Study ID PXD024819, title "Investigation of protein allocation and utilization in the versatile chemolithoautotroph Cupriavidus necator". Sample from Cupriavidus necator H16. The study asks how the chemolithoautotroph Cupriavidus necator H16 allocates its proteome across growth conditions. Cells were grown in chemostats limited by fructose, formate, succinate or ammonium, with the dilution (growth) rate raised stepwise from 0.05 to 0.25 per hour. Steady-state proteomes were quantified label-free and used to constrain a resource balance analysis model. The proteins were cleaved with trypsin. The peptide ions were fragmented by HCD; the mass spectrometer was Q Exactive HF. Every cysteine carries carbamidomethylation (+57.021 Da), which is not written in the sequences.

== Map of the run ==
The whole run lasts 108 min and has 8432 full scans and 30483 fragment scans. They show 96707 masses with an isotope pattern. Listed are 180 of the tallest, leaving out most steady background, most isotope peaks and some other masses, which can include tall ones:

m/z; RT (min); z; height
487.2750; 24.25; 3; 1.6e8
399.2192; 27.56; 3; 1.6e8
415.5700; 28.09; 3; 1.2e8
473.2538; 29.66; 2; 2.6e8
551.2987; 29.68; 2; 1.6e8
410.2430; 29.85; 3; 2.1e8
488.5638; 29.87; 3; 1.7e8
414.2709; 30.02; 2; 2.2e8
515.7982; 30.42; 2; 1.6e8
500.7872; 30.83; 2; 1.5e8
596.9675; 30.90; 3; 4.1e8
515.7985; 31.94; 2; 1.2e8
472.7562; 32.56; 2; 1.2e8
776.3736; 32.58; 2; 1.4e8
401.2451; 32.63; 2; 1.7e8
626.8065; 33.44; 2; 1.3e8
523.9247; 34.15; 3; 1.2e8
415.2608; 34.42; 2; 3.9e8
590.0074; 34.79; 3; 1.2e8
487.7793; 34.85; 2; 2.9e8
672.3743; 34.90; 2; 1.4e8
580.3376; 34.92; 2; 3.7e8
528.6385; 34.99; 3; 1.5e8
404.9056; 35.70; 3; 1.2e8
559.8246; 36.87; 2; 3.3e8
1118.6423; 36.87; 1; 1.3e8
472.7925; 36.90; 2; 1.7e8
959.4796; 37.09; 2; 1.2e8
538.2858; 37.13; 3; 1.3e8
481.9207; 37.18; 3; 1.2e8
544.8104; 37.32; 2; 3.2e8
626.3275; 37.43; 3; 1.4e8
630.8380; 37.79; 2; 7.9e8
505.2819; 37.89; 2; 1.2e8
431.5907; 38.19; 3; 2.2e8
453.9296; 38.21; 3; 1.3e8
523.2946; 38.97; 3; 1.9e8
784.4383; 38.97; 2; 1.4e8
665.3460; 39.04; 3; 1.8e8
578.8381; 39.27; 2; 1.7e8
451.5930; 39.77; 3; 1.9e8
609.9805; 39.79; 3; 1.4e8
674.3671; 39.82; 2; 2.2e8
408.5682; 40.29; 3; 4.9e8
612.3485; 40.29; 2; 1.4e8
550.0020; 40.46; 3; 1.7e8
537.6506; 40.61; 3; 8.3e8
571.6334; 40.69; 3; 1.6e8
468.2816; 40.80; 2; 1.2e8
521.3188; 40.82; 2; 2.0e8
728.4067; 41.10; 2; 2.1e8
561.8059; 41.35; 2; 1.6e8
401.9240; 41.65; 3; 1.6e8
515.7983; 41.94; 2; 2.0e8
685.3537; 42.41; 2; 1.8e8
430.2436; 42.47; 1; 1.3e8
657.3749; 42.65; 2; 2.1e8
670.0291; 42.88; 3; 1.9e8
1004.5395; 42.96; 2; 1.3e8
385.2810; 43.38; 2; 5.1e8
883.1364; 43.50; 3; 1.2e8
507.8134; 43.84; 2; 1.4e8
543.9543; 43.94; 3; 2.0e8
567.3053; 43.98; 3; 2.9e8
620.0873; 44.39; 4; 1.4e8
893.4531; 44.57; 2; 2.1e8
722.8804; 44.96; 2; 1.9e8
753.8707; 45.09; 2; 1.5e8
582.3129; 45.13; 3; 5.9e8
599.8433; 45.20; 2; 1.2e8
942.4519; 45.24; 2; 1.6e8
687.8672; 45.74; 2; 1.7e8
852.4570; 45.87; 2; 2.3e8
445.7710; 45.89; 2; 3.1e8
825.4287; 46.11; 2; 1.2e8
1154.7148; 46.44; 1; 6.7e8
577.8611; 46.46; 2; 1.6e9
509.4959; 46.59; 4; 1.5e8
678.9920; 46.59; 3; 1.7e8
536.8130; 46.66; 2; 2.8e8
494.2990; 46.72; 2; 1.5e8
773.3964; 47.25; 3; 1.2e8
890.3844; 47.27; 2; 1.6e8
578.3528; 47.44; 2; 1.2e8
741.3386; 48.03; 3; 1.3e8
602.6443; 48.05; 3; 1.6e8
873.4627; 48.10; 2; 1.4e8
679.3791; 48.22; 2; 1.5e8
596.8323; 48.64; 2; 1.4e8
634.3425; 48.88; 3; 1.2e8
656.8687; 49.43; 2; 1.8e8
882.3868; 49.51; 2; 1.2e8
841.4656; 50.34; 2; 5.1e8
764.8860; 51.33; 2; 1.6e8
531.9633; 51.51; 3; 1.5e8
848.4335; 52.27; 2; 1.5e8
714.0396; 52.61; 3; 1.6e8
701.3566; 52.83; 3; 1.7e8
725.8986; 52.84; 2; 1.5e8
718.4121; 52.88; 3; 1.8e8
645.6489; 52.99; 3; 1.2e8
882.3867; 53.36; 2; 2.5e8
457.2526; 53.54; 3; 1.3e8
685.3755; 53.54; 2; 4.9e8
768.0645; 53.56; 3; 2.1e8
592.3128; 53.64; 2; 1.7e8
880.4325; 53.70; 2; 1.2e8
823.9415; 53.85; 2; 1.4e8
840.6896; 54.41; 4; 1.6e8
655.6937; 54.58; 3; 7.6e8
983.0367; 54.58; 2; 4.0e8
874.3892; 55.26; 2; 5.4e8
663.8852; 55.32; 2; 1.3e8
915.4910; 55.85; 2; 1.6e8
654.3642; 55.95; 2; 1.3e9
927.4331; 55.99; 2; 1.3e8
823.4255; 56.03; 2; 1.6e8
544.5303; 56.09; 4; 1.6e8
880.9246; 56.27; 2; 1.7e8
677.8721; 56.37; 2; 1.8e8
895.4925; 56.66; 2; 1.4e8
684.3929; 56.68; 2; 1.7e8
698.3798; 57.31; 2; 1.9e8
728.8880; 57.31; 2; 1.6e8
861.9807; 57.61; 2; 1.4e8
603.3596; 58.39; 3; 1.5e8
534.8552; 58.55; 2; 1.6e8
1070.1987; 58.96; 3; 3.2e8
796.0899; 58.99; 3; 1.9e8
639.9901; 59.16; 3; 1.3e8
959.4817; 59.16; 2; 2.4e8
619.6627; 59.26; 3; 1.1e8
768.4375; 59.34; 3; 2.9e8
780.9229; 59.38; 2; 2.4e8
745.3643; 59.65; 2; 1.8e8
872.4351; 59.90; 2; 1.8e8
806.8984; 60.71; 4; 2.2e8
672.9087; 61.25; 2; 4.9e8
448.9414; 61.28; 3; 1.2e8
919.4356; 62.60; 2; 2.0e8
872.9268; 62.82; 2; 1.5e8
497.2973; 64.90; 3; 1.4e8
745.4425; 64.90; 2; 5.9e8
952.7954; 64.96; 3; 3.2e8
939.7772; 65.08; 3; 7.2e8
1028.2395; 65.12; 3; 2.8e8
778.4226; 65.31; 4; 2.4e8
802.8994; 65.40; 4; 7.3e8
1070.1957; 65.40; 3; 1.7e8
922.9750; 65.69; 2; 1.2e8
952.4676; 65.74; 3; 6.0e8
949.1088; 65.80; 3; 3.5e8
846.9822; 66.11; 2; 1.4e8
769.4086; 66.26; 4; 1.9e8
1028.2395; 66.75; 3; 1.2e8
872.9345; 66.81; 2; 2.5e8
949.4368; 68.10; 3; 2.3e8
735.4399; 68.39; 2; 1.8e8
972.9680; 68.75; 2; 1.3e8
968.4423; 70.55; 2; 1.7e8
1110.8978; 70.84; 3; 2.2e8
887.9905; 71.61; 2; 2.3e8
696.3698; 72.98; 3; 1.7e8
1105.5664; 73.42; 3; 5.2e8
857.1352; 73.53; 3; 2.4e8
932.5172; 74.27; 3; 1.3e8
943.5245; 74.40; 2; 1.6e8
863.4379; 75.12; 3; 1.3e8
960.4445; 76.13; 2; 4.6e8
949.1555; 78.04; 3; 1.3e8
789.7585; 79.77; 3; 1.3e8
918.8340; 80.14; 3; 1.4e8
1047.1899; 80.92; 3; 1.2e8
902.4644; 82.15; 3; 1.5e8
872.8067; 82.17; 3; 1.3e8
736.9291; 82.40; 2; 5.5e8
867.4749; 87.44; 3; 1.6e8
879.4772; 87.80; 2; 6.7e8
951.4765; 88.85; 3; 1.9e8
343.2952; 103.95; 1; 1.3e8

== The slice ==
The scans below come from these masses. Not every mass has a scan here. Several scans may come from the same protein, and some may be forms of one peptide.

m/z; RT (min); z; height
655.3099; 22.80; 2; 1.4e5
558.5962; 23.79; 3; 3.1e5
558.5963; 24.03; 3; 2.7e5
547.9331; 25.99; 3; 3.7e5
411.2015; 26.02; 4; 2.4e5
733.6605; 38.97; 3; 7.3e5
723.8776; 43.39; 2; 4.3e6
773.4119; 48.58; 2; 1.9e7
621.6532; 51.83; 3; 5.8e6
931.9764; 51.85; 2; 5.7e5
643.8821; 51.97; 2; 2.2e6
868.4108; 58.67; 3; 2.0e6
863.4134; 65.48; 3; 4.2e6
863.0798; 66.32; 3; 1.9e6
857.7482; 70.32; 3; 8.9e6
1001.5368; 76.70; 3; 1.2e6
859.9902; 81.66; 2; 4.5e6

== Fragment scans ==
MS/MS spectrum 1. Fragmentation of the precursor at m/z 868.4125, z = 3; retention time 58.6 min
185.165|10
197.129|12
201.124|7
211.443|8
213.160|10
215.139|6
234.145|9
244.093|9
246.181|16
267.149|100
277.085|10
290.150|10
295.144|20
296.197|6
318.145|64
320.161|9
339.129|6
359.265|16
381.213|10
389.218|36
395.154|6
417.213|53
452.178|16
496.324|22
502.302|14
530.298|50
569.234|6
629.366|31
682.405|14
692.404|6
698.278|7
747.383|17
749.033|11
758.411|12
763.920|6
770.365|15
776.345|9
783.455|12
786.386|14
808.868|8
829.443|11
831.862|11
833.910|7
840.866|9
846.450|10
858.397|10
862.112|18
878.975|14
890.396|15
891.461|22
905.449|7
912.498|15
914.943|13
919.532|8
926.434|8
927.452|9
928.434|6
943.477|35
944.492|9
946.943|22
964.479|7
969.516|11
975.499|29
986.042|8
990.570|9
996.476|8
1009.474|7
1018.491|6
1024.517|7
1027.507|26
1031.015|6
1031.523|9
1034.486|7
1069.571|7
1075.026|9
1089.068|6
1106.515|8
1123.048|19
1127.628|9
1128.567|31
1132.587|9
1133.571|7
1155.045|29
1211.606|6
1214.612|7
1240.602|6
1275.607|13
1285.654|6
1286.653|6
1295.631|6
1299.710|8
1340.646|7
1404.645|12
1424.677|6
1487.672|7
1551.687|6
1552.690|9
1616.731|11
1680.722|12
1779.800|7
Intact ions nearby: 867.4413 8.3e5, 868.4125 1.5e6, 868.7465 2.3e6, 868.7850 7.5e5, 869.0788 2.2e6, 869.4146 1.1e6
Proposed peptides:
1) FFPGYVLVEM(+15.99)EM(+15.99)TDETWHLVK (0.99)
From: Transcription termination/antitermination protein NusG (nusG, Q0K601)
Assigned peaks:
y2	246.181
y3	359.265
y4	496.324
y5	682.405
y6	783.455
y7	912.498
y9	1128.567
y10	1275.607
y11	1404.645
y12	1551.687
y12 2+	776.345
y13	1680.722
y13 2+	840.866
y14	1779.800
y14 2+	890.396
y15 2+	946.943
y16 2+	996.476
y18 2+	1106.515
y19 2+	1155.045
y19 3+	770.365
b2	295.144
y10-CH4SO	1211.606
y11-CH4SO	1340.646
y13-CH4SO	1616.731
y13-CH4SO 2+	808.868
y13-H2O 2+	831.862
y14-CH4SO 2+	858.397
y15-CH4SO 2+	914.943
y16-CH4SO 2+	964.479
y19-CH4SO 2+	1123.048
a2	267.149
PGY internal	318.145
GYV internal	320.161
PGYV internal	417.213
PGYVL internal	530.298
PGYVLV internal	629.366
y12 iso1	1552.690

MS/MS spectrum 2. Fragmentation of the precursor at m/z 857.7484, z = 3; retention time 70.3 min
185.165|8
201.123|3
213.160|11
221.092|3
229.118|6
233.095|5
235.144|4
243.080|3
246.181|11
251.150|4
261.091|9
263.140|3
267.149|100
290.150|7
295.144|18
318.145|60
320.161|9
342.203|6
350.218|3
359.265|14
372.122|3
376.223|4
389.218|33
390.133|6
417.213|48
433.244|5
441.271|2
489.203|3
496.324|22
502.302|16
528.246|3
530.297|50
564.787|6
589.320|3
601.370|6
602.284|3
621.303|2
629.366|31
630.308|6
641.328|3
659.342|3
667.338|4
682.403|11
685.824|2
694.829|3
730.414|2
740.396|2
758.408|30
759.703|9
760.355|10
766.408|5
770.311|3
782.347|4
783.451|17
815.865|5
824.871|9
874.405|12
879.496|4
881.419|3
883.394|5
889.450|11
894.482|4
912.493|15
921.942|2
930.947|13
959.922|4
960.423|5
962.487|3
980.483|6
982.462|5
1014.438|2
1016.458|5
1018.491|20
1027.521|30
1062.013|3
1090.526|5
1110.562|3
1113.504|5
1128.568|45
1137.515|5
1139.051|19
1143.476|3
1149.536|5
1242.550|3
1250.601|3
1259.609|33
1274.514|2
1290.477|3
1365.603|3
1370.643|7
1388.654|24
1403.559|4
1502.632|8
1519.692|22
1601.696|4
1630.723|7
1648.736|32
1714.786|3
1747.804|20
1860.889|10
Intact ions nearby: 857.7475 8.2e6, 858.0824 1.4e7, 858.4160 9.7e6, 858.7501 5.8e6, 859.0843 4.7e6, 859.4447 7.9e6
Against scan 1, the neutral mass is about 31.99 Da lighter. Shared peaks include scan 1's b2, y2, y3, y4, y5, y6, y7 and y9. Shifted by that mass, divided by the ion's charge: scan 1's y12 to 1519.692, y12 2+ to 760.355, y13 to 1648.736, y13 2+ to 824.871, y14 to 1747.804.
Proposed peptides:
1) FFPGYVLVEMEMTDETWHLVK (0.99)
From: Transcription termination/antitermination protein NusG (nusG, Q0K601)
Assigned peaks:
y2	246.181
y3	359.265
y4	496.324
y5	682.403
y6	783.451
y7	912.493
y8	1027.521
y9	1128.568
y9 2+	564.787
y10	1259.609
y10 2+	630.308
y11	1388.654
y11 2+	694.829
y12	1519.692
y12 2+	760.355
y13	1648.736
y13 2+	824.871
y14	1747.804
y14 2+	874.405
y15	1860.889
y15 2+	930.947
y16 2+	980.483
y17 2+	1062.013
y18 2+	1090.526
y19 2+	1139.051
y19 3+	759.703
b2	295.144
y7-H2O	894.482
y9-H2O	1110.562
y10-H2O 2+	621.303
y11-H2O	1370.643
y11-H2O 2+	685.824
y13-H2O	1630.723
y13-H2O 2+	815.865
y15-H2O 2+	921.942
a2	267.149
VL-CO internal	185.165
VE-CO internal	201.123
VL internal	213.160
GY internal	221.092
VE internal	229.118
MT internal	233.095
YV-CO internal	235.144
EM-H2O internal	243.080
HL internal	251.150
EM internal	261.091
YV internal	263.140
PGY internal	318.145
GYV internal	320.161
LVE internal	342.203
HLV internal	350.218
EME-H2O internal	372.122
YVL internal	376.223
EME internal	390.133
PGYV internal	417.213
GYVL internal	433.244
VLVE internal	441.271
VEME internal	489.203
PGYVL internal	530.297
PGYVLV internal	629.366

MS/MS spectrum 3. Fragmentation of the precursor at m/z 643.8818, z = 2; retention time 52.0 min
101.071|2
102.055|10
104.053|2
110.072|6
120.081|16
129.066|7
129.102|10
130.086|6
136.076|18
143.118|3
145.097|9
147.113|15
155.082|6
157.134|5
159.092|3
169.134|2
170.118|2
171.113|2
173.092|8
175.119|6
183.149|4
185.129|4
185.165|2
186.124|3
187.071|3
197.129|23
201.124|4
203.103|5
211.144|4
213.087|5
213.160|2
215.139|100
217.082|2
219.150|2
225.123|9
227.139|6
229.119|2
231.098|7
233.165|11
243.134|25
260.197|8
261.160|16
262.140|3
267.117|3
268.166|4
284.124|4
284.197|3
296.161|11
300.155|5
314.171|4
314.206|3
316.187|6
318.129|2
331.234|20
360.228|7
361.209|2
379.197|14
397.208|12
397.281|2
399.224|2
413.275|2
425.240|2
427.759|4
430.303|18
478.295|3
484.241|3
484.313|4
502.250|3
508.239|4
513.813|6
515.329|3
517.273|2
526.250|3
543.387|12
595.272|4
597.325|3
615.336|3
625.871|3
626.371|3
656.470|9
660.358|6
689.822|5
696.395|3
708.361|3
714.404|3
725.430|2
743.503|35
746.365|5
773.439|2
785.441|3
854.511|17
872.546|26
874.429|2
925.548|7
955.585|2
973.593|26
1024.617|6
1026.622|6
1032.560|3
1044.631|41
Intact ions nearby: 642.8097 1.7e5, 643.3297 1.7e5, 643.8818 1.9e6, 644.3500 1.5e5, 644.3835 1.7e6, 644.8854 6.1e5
Proposed peptides:
1) EIATESLIVALK (0.99)
From: Flagellar motor switch protein FliG (fliG, Q0JYM3)
Assigned peaks:
y1	147.113
y2	260.197
y3	331.234
y4	430.303
y5	543.387
y6	656.470
y7	743.503
y8	872.546
y9	973.593
y10	1044.631
b2	243.134
b3	314.171
y1-H2O	129.102
y1-NH3	130.086
y3-NH3	314.206
y4-NH3	413.275
y9-H2O	955.585
y9-H2O 2+	478.295
y10-H2O	1026.622
y10-H2O 2+	513.813
b2-H2O	225.123
b3-H2O	296.161
b4-H2O	397.208
b5-H2O	526.250
a1	102.055
a2	215.139
VA-CO internal	143.118
AT-CO internal	145.097
AT-H2O internal	155.082
IA-CO internal	157.134
VA internal	171.113
AT internal	173.092
IA internal	185.129
IV-CO internal	185.165
SL internal	201.124
TE-CO internal	203.103
TE-H2O internal	213.087
IV internal	213.160
ES internal	217.082
TE internal	231.098
IVA internal	284.197
TES internal	318.129
LIVA internal	397.281
Apparently also in the isolation window: IFVAPIEQVIR, charge 2, m/z 642.89; its peaks: y1 175.119, b2 261.160, b3 360.228, y4 515.329, y7 854.511, y8 925.548, y9 1024.617

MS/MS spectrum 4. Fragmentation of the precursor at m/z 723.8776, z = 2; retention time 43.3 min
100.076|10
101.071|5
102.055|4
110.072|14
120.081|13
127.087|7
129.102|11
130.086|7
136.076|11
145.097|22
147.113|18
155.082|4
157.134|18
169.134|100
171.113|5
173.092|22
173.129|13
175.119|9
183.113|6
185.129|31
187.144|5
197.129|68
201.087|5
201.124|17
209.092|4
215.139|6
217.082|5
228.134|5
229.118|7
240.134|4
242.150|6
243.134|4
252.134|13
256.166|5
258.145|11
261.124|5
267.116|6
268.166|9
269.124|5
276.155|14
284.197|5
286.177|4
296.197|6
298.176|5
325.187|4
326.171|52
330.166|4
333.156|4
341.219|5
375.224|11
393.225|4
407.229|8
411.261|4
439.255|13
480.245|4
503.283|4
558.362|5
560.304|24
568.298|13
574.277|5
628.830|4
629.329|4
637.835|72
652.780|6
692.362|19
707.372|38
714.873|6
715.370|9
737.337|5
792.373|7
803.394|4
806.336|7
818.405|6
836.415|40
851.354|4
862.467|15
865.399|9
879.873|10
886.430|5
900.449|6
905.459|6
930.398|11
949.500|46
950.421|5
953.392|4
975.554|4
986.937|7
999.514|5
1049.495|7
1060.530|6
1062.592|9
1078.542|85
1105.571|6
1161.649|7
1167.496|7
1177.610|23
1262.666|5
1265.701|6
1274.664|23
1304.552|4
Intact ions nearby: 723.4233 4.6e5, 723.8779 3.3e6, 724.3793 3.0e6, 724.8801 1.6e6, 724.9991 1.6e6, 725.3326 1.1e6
Proposed peptides:
1) ATPVELEFGQVEK (0.99)
From: Transcription termination/antitermination protein NusG (nusG, Q0K601)
Assigned peaks:
y1	147.113
y2	276.155
y3	375.224
y4	503.283
y5	560.304
y6	707.372
y7	836.415
y8	949.500
y9	1078.542
y10	1177.610
y11	1274.664
y11 2+	637.835
b2	173.092
y1-H2O	129.102
y1-NH3	130.086
y2-H2O	258.145
y7-H2O	818.405
y9-H2O	1060.530
y11-H2O 2+	628.830
b2-H2O	155.082
b3-H2O	252.134
b5-H2O	480.245
a2	145.097
a3	242.150
precursor-H2O 2+	714.873
precursor-NH3 2+	715.370
PV-CO internal	169.134
PV internal	197.129
VE-CO internal	201.124
EL-CO internal	215.139
QV internal	228.134
VE internal	229.118
EL internal	243.134
TPV internal	298.176
PVE internal	326.171
FGQ internal	333.156
PVEL internal	439.255
PVELE internal	568.298
Imm-Q	101.071
Imm-E	102.055
Imm-F	120.081
y11-H2O 2+ iso1	629.329

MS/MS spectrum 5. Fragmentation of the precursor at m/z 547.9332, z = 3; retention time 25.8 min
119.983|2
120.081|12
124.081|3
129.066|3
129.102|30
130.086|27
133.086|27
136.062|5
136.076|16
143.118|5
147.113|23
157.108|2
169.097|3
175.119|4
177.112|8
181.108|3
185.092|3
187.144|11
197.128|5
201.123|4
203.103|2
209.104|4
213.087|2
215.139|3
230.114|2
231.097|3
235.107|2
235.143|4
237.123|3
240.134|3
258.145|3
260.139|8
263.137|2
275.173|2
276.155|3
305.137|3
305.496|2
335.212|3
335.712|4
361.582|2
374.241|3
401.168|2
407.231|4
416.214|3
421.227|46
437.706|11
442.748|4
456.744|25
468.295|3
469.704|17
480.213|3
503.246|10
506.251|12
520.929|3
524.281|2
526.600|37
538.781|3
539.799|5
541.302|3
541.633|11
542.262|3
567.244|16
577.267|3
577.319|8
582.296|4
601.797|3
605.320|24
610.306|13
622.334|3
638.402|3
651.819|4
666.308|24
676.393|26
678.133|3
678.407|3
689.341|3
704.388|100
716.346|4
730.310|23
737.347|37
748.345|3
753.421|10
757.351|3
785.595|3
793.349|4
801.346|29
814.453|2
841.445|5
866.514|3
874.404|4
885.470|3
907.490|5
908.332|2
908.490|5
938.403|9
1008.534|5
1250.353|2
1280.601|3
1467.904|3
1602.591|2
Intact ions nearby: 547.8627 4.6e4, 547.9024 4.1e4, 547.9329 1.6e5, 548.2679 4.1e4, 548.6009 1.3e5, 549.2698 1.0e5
Proposed peptides:
1) RWYVVHAYSGM(+15.99)EK (0.99)
From: Transcription termination/antitermination protein NusG (nusG, Q0K601)
Assigned peaks:
y1	147.113
y2	276.155
y4	480.213
y5	567.244
y6	730.310
y7	801.346
y8	938.403
y8 2+	469.704
b3	506.251
b4	605.320
b5	704.388
b6	841.445
b6 2+	421.227
b7 2+	456.744
b10 2+	610.306
b12 2+	748.345
y1-H2O	129.102
y1-NH3	130.086
y2-H2O	258.145
y4-CH4SO	416.214
y5-CH4SO	503.246
y6-CH4SO	666.308
y7-CH4SO	737.347
y8-CH4SO	874.404
y8-CH4SO 2+	437.706
a5	676.393
precursor-CH4SO 3+	526.600
precursor-NH3 3+	542.262
HA-CO internal	181.108
HA internal	209.104
AY internal	235.107
YV-CO internal	235.143
YV internal	263.137
Imm-Y	136.076
Apparently also in the isolation window: ETIDAVHAIK, charge 2, m/z 548.80; its peaks: b2 231.097, y4 468.295, y6 638.402, y7 753.421, y8 866.514

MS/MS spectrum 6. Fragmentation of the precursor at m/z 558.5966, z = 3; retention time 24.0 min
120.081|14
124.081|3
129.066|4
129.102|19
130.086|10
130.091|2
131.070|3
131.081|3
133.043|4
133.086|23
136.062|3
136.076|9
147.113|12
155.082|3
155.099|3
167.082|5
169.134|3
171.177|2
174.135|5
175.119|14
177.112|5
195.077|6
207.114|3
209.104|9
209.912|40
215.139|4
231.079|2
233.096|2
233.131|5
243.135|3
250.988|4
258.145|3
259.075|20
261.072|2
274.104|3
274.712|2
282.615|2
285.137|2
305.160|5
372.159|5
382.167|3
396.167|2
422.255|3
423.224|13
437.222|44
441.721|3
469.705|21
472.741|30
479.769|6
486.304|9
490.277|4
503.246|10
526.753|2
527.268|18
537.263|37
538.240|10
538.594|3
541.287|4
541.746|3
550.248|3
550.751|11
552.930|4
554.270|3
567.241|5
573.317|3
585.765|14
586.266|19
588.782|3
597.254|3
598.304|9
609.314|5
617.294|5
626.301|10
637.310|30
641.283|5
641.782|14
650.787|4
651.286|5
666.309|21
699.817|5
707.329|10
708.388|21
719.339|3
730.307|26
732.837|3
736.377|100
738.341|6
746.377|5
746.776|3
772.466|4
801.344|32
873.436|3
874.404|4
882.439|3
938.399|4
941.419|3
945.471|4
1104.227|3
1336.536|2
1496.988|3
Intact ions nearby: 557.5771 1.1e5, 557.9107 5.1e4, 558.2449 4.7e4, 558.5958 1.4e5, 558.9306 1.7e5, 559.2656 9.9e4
Compared with scan 5, the neutral mass is about 31.99 Da heavier. Shared peaks include that scan's y1, y5, y6, y7, y8 and y8 2+. Shifted by that mass, divided by the ion's charge: scan 5's b3 to 538.240, b4 to 637.310, b5 to 736.377, b6 to 873.436, b6 2+ to 437.222.
Proposed peptides:
1) RW(+31.99)YVVHAYSGM(+15.99)EK (0.85)
From: Transcription termination/antitermination protein NusG (nusG, Q0K601)
Assigned peaks:
y1	147.113
y5	567.241
y6	730.307
y7	801.344
y8	938.399
y8 2+	469.705
b3	538.240
b4	637.310
b5	736.377
b6	873.436
b6 2+	437.222
b7 2+	472.741
b8 2+	554.270
b10 2+	626.301
b11 2+	699.817
y1-H2O	129.102
y1-NH3	130.086
y2-H2O	258.145
y5-CH4SO	503.246
y6-CH4SO	666.309
y8-CH4SO	874.404
b9-H2O 2+	588.782
b10-H2O 2+	617.294
a4	609.314
precursor-CH4SO 3+	537.263
HA internal	209.104
Imm-Y	136.076

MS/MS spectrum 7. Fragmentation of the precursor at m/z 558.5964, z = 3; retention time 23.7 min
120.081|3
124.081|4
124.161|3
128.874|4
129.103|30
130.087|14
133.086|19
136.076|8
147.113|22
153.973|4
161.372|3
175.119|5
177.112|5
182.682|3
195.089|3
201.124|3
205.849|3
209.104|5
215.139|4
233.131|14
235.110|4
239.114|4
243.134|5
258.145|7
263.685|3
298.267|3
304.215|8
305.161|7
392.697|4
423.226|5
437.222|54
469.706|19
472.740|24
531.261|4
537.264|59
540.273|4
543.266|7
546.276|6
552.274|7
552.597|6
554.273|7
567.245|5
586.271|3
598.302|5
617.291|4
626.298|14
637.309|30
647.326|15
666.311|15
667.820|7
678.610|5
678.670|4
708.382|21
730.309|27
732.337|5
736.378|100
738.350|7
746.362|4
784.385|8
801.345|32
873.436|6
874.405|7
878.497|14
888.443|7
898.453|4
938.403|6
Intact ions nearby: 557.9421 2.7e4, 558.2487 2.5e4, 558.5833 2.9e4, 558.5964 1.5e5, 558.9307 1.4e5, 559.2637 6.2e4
The same precursor as scan 6 and at about the same time. Shared peaks include scan 6's b8 2+, b10 2+, y1, y5, y6, y7, y8 and y8 2+.
Proposed peptides:
1) RW(+31.99)YVVHAYSGM(+15.99)EK (0.85)
From: Transcription termination/antitermination protein NusG (nusG, Q0K601)
Assigned peaks:
y1	147.113
y5	567.245
y6	730.309
y7	801.345
y8	938.403
y8 2+	469.706
b4	637.309
b5	736.378
b6	873.436
b6 2+	437.222
b7 2+	472.740
b8 2+	554.273
b10 2+	626.298
y1-H2O	129.103
y1-NH3	130.087
y2-H2O	258.145
y6-CH4SO	666.311
y8-CH4SO	874.405
b10-H2O 2+	617.291
a5	708.382
precursor-CH4SO 3+	537.264
precursor-H2O 3+	552.597
HA internal	209.104
AY internal	235.110
Imm-Y	136.076

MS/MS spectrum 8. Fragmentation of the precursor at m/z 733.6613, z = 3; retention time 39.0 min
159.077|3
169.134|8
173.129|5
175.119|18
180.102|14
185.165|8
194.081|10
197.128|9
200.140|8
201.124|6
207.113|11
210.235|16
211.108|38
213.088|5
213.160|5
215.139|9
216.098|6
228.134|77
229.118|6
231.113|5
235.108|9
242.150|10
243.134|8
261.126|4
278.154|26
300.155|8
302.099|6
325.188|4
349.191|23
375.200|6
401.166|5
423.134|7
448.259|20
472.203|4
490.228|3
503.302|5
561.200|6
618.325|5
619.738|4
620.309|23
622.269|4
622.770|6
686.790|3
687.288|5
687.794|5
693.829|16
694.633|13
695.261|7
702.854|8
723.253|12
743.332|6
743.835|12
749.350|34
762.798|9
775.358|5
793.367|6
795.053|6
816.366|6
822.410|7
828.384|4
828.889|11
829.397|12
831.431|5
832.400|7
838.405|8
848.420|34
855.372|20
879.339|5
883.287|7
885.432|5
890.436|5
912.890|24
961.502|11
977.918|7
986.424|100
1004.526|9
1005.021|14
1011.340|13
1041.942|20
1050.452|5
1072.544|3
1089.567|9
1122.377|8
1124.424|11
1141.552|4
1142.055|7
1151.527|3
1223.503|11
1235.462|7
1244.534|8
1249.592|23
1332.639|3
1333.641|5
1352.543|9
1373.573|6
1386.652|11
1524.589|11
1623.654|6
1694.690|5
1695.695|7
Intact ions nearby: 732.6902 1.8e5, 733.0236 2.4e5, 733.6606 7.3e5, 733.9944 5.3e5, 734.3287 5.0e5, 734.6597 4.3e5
Proposed peptides:
1) VQFDCYHCQIVEGDVAMK (0.99)
From: 2-oxo-tetronate isomerase (otnI, Q0KBD1)
Assigned peaks:
y2	278.154
y3	349.191
y4	448.259
y6	620.309
y7	749.350
y8	848.420
y9	961.502
y10	1089.567
y11	1249.592
y12	1386.652
y12 2+	693.829
y13 2+	775.358
y14 2+	855.372
y15 2+	912.890
y16 2+	986.424
y17 2+	1050.452
b2	228.134
b3	375.200
b4	490.228
b9 2+	619.738
y2-NH3	261.126
y10-NH3	1072.544
y16-NH3 2+	977.918
y17-NH3 2+	1041.942
b2-NH3	211.108
a2	200.140
IV-CO internal	185.165
VE-CO internal	201.124
IV internal	213.160
VE internal	229.118
QI internal	242.150
EGD internal	302.099
VEGD internal	401.166
FDC internal	423.134

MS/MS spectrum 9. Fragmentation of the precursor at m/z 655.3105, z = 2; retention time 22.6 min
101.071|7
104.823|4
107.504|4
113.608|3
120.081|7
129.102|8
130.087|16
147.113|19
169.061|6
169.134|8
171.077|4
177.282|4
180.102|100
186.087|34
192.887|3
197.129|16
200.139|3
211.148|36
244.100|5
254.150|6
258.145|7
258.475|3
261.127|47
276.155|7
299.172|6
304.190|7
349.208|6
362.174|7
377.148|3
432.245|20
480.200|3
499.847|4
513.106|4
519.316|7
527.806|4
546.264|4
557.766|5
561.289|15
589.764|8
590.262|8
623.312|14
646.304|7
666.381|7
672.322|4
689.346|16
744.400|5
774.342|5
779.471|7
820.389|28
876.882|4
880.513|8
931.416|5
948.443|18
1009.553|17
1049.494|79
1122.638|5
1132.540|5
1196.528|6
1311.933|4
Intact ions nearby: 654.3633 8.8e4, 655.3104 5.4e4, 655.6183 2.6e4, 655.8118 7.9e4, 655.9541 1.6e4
Proposed peptides:
1) IM(+15.99)TQMQEGVEK (0.99)
From: Transcription termination/antitermination protein NusG (nusG, Q0K601)
Assigned peaks:
y1	147.113
y2	276.155
y4	432.245
y5	561.289
y6	689.346
y7	820.389
y8	948.443
y9	1049.494
y10	1196.528
b2	261.127
b3	362.174
y1-H2O	129.102
y1-NH3	130.087
y2-H2O	258.145
y6-NH3	672.322
y8-NH3	931.416
y10-H2O 2+	589.764
b2-CH4SO	197.129
precursor-CH4SO 2+	623.312
precursor-H2O 2+	646.304
M(+15.99)TQ internal	377.148
Imm-Q	101.071
y10-H2O 2+ iso1	590.262

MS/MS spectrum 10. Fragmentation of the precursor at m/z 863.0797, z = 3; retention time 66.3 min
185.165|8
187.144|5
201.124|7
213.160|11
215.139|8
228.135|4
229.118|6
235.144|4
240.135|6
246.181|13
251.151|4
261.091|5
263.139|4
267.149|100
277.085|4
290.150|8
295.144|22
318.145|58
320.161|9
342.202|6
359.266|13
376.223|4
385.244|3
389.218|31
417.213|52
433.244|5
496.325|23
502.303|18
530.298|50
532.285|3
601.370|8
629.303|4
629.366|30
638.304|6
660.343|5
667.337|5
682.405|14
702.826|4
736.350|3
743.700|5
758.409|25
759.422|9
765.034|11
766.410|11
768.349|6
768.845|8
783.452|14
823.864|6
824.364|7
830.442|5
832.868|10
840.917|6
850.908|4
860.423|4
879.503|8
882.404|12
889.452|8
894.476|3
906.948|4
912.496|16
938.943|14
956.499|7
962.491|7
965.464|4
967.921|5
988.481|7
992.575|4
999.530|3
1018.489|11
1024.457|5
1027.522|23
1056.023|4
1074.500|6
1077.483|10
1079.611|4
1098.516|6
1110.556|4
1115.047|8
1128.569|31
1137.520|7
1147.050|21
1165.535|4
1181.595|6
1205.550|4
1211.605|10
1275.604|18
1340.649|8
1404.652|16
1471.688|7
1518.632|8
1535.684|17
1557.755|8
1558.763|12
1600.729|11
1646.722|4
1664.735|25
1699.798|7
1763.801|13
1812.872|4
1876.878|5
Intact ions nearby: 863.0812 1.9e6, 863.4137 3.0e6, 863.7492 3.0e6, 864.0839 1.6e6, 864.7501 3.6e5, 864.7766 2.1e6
Compared with scan 1, this peptide measures about 16.00 Da lighter. The peaks in common include scan 1's y3, y4, y5, y6, y7, y9, y10 and y11. Shifted by that mass, divided by the ion's charge: scan 1's y12 to 1535.684, y12 2+ to 768.349, y13 to 1664.735, y13 2+ to 832.868, y14 to 1763.801.
Proposed peptides:
1) FFPGYVLVEMEM(+15.99)TDETWHLVK (0.99)
From: Transcription termination/antitermination protein NusG (nusG, Q0K601)
Assigned peaks:
y2	246.181
y3	359.266
y4	496.325
y5	682.405
y6	783.452
y7	912.496
y8	1027.522
y9	1128.569
y10	1275.604
y10 2+	638.304
y11	1404.652
y11 2+	702.826
y12	1535.684
y12 2+	768.349
y13	1664.735
y13 2+	832.868
y14	1763.801
y14 2+	882.404
y15	1876.878
y15 2+	938.943
y16 2+	988.481
y18 2+	1098.516
y19 2+	1147.050
y19 3+	765.034
b2	295.144
y7-H2O	894.476
y9-H2O	1110.556
y10-CH4SO	1211.605
y10-H2O 2+	629.303
y11-CH4SO	1340.649
y12-CH4SO	1471.688
y12-CH4SO 2+	736.350
y13-CH4SO	1600.729
y13-H2O	1646.722
y13-H2O 2+	823.864
y13-NH3 2+	824.364
y14-CH4SO	1699.798
y15-CH4SO 2+	906.948
y19-CH4SO 2+	1115.047
a2	267.149
VL-CO internal	185.165
VE-CO internal	201.124
VL internal	213.160
VE internal	229.118
YV-CO internal	235.144
HL internal	251.151
EM internal	261.091
YV internal	263.139
EM(+15.99) internal	277.085
PGY internal	318.145
GYV internal	320.161
LVE internal	342.202
YVL internal	376.223
PGYV internal	417.213
GYVL internal	433.244
PGYVL internal	530.298
PGYVLV internal	629.366
y12 2+ iso1	768.845

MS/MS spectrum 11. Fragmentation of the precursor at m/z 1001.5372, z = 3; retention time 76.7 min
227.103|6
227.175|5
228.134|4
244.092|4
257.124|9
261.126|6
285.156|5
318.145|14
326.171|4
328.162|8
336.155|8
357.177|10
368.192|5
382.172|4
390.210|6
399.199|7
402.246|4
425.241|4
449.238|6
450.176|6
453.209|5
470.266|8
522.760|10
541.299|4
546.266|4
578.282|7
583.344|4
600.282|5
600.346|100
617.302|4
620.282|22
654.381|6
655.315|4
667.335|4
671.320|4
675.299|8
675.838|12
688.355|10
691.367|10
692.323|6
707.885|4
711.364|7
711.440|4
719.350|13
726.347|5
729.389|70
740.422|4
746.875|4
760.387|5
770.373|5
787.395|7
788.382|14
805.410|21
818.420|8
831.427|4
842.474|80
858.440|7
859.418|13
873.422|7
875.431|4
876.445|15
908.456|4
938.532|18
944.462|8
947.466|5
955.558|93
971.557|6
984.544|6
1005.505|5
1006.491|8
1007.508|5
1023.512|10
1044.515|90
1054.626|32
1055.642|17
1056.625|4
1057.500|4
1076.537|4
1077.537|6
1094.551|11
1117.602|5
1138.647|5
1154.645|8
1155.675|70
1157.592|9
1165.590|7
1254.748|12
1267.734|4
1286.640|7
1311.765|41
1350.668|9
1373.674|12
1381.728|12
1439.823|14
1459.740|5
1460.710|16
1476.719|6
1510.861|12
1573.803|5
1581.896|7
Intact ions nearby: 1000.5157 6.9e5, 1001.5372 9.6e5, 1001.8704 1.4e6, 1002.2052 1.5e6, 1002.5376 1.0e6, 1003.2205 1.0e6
Proposed peptides:
1) ATYLENLAFAANAAAAQGVTVLIEPINTR (0.99)
From: 2-oxo-tetronate isomerase (otnI, Q0KBD1)
Assigned peaks:
y3	390.210
y5	600.346
y6	729.389
y7	842.474
y8	955.558
y9	1054.626
y10	1155.675
y11	1254.748
y12	1311.765
y13	1439.823
y14	1510.861
y15	1581.896
b3	336.155
b4	449.238
b5	578.282
b6	692.323
b7	805.410
b8	876.445
b9	1023.512
b10	1094.551
b11	1165.590
b13	1350.668
y8-NH3	938.532
y10-NH3	1138.647
b3-H2O	318.145
b6-NH3	675.299
b7-H2O	787.395
b7-NH3	788.382
b8-H2O	858.440
b8-NH3	859.418
b9-H2O	1005.505
b9-NH3	1006.491
b10-H2O	1076.537
EP internal	227.103
LI internal	227.175
NL internal	228.134
EN internal	244.092
AAN internal	257.124
QGV internal	285.156
AANA internal	328.162
LEN internal	357.177

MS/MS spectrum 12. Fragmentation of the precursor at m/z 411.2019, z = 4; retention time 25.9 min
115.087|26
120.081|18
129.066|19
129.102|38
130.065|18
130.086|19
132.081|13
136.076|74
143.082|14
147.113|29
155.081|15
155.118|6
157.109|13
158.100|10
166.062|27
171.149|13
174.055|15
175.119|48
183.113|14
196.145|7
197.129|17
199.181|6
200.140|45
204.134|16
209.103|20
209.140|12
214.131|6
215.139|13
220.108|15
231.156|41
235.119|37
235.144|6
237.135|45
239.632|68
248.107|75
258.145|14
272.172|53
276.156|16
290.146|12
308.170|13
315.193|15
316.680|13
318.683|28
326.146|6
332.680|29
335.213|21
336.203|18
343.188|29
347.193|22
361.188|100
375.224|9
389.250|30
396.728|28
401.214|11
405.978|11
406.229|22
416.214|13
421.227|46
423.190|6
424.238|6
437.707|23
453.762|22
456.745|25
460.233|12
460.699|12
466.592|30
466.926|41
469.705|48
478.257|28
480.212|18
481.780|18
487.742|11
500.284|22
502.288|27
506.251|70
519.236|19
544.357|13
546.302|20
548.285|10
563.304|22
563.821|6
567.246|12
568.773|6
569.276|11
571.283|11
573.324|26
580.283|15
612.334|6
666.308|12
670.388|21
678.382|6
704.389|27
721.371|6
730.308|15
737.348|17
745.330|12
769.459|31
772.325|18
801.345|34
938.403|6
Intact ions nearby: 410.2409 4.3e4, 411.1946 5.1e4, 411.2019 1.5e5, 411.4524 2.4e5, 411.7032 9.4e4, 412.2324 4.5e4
The same neutral mass as scan 5, at another charge and at about the same time. The peaks in common include that scan's y1, y2, y4, y5, y6, y7, y8 and y8 2+.
Proposed peptides:
1) RWYVVHAYSGM(+15.99)EK (0.99)
From: Transcription termination/antitermination protein NusG (nusG, Q0K601)
Assigned peaks:
y1	147.113
y2	276.156
y3	423.190
y4	480.212
y5	567.246
y6	730.308
y7	801.345
y8	938.403
y8 2+	469.705
y9 2+	519.236
y10 2+	568.773
b2	343.188
b3	506.251
b5	704.389
b6 2+	421.227
b7 2+	456.745
y1-H2O	129.102
y1-NH3	130.086
y2-H2O	258.145
y4-CH4SO	416.214
y6-CH4SO	666.308
y7-CH4SO	737.348
y8-CH4SO 2+	437.707
y8-H2O 2+	460.699
a2	315.193
a3	478.257
VHA internal	308.170
VVH internal	336.203
WYVV internal	548.285
Imm-Y	136.076

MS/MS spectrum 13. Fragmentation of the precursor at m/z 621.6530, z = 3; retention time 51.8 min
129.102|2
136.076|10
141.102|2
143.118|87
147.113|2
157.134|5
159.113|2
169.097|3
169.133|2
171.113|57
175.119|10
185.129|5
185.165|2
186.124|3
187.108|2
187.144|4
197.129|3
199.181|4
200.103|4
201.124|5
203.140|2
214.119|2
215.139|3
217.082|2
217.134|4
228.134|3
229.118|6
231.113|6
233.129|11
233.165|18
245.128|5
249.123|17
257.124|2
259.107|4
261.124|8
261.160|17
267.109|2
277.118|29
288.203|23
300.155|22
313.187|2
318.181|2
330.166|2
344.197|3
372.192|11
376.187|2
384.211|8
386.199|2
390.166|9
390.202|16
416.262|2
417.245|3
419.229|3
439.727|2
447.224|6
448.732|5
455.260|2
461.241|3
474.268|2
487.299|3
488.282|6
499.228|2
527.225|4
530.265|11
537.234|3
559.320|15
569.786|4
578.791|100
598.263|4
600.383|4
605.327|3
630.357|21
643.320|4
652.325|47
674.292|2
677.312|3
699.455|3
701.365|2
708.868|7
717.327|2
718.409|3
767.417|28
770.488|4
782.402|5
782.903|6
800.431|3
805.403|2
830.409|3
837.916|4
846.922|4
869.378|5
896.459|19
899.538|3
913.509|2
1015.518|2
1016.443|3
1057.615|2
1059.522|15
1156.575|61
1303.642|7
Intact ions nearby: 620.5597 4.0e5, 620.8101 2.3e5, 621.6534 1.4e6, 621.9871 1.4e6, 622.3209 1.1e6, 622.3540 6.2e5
Proposed peptides:
1) AVEFLFPYEHAAAELR (0.99)
From: 2-oxo-tetronate isomerase (otnI, Q0KBD1)
Assigned peaks:
y1	175.119
y2	288.203
y3	417.245
y4	488.282
y5	559.320
y6	630.357
y7	767.417
y7 2+	384.211
y8	896.459
y8 2+	448.732
y9	1059.522
y9 2+	530.265
y10	1156.575
y10 2+	578.791
y11	1303.642
y11 2+	652.325
y12 2+	708.868
y13 2+	782.402
y14 2+	846.922
b2	171.113
b3	300.155
b4	447.224
y8-H2O 2+	439.727
y10-H2O 2+	569.786
y11-H2O 2+	643.320
y14-H2O 2+	837.916
a2	143.118
a4	419.229
VE-CO internal	201.124
AAA internal	214.119
FP-CO internal	217.134
VE internal	229.118
PY-CO internal	233.129
FL-CO internal	233.165
FP internal	245.128
EF-CO internal	249.123
EF-H2O internal	259.107
PY internal	261.124
FL internal	261.160
EH internal	267.109
EF internal	277.118
EFL-H2O internal	372.192
VEF internal	376.187
PYE internal	390.166
EFL internal	390.202
PYEH internal	527.225
FPYE internal	537.234
PYEHA internal	598.263
Imm-Y	136.076
y13 2+ iso1	782.903

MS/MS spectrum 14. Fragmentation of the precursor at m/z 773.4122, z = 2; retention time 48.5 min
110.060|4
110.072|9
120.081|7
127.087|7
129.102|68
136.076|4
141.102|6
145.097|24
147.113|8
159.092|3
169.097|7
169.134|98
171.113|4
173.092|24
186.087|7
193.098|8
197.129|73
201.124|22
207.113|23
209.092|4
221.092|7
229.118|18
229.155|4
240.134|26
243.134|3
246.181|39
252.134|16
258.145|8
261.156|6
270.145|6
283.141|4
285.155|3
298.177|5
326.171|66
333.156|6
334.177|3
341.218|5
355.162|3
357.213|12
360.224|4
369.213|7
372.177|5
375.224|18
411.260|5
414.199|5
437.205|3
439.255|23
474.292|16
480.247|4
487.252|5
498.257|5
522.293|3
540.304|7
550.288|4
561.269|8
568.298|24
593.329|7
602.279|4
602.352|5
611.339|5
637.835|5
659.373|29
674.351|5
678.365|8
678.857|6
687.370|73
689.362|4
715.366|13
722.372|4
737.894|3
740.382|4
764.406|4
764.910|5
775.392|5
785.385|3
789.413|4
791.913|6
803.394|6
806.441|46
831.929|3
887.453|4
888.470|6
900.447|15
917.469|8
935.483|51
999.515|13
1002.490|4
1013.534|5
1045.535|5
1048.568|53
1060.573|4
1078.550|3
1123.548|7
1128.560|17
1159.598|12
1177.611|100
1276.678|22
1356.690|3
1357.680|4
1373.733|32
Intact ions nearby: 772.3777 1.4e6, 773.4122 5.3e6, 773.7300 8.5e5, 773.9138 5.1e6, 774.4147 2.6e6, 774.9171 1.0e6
Against scan 4, this peptide measures about 99.07 Da heavier. Shared peaks include scan 4's b2. Moved by the same mass: scan 4's y1 to 246.181 (y2 here), y2 to 375.224 (y3 here), y3 to 474.292 (y4 here), y4 to 602.352 (y5 here), y5 to 659.373 (y6 here).
Proposed peptides:
1) ATPVELEFGQVEKV (0.99)
From: Transcription termination/antitermination protein NusG (nusG, Q0K601)
Assigned peaks:
y2	246.181
y3	375.224
y4	474.292
y5	602.352
y6	659.373
y7	806.441
y8	935.483
y9	1048.568
y10	1177.611
y11	1276.678
y12	1373.733
y12 2+	687.370
y13 2+	737.894
b2	173.092
b3	270.145
b4	369.213
b5	498.257
b6	611.339
b7	740.382
b8	887.453
y2-NH3	229.155
y3-H2O	357.213
y7-NH3	789.413
y8-H2O	917.469
y10-H2O	1159.598
y12-H2O 2+	678.365
y12-NH3 2+	678.857
b3-H2O	252.134
b5-H2O	480.247
b6-H2O	593.329
b7-H2O	722.372
a2	145.097
a4	341.218
precursor-H2O 2+	764.406
PV-CO internal	169.134
GQ internal	186.087
PV internal	197.129
VE-CO internal	201.124
VE internal	229.118
EK-H2O internal	240.134
EL internal	243.134
EK internal	258.145
GQV internal	285.155
TPV internal	298.177
PVE internal	326.171
FGQ internal	333.156
ELE internal	372.177
GQVE internal	414.199
PVEL internal	439.255
PVELE internal	568.298
PVELEF internal	715.366
Imm-F	120.081
precursor-H2O 2+ iso1	764.910

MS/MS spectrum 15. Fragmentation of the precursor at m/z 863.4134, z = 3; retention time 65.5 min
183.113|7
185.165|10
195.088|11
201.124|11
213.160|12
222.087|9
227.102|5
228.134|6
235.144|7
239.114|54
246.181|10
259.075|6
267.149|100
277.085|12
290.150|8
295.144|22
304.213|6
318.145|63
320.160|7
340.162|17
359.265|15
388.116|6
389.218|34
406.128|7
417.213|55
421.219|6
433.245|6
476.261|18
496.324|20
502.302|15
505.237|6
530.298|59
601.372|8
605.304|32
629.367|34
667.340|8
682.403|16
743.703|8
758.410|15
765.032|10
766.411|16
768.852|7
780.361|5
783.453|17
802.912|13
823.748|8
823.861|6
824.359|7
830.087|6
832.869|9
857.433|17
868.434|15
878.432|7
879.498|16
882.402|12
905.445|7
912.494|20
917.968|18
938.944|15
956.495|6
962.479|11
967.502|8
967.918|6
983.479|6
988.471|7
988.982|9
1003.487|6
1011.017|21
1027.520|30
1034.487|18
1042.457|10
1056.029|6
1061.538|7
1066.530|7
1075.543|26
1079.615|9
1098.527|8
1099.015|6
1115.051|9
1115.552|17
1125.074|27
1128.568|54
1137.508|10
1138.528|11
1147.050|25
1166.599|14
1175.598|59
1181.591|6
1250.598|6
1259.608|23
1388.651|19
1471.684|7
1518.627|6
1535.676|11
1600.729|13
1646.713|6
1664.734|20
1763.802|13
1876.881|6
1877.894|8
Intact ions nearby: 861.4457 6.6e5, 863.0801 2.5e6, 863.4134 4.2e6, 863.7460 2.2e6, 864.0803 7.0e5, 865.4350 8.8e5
Proposed peptides:
1) FFPGYVLVEM(+15.99)EMTDETWHLVK via the M+1 peak (0.99)
From: Transcription termination/antitermination protein NusG (nusG, Q0K601)
Assigned peaks:
y2	246.181
y3	359.265
y4	496.324
y5	682.403
y6	783.453
y7	912.494
y8	1027.520
y9	1128.568
y10	1259.608
y11	1388.651
y12	1535.676
y13	1664.734
y13 2+	832.869
y14	1763.802
y14 2+	882.402
y15	1876.881
y15 2+	938.944
y16 2+	988.471
y18 2+	1098.527
y19 2+	1147.050
y19 3+	765.032
b2	295.144
y12-CH4SO	1471.684
y13-CH4SO	1600.729
y13-H2O	1646.713
y13-H2O 2+	823.861
y13-NH3 2+	824.359
y19-CH4SO 2+	1115.051
y19-NH3 2+	1138.528
a2	267.149
PGY internal	318.145
GYV internal	320.160
EM(+15.99)E-H2O internal	388.116
EM(+15.99)E internal	406.128
PGYV internal	417.213
GYVL internal	433.245
PGYVL internal	530.298
PGYVLV internal	629.367
y19-CH4SO 2+ iso1	1115.552
y15 iso1	1877.894

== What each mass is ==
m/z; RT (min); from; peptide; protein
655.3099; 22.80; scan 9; IM(+15.99)TQMQEGVEK; nusG
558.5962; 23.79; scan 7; RW(+31.99)YVVHAYSGM(+15.99)EK; nusG
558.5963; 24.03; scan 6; RW(+31.99)YVVHAYSGM(+15.99)EK; nusG
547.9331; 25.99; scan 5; RWYVVHAYSGM(+15.99)EK; nusG
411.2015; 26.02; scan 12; RWYVVHAYSGM(+15.99)EK; nusG
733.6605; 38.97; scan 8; VQFDCYHCQIVEGDVAMK; otnI
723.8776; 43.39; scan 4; ATPVELEFGQVEK; nusG
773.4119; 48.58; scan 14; ATPVELEFGQVEKV; nusG
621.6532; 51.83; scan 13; AVEFLFPYEHAAAELR; otnI
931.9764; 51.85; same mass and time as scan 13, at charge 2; AVEFLFPYEHAAAELR; otnI
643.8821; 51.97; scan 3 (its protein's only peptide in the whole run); EIATESLIVALK; fliG (rests on one peptide)
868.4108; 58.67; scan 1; FFPGYVLVEM(+15.99)EM(+15.99)TDETWHLVK; nusG
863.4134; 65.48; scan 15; FFPGYVLVEM(+15.99)EMTDETWHLVK via the M+1 peak; nusG
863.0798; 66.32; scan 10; FFPGYVLVEMEM(+15.99)TDETWHLVK; nusG
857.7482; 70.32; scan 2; FFPGYVLVEMEMTDETWHLVK; nusG
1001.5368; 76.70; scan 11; ATYLENLAFAANAAAAQGVTVLIEPINTR; otnI
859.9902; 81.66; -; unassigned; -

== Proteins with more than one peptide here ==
- Scans 1, 2, 4, 5, 6, 7, 9, 10, 12, 14 and 15: 5 peptides of Transcription termination/antitermination protein NusG (nusG, Q0K601). These scans cover residues 20-32, 76-96, 123-133 and 180-193 of its 193 residues.
- Scans 8, 11 and 13: 3 peptides of 2-oxo-tetronate isomerase (otnI, Q0KBD1). These scans cover residues 31-46, 120-148 and 175-192 of its 260 residues.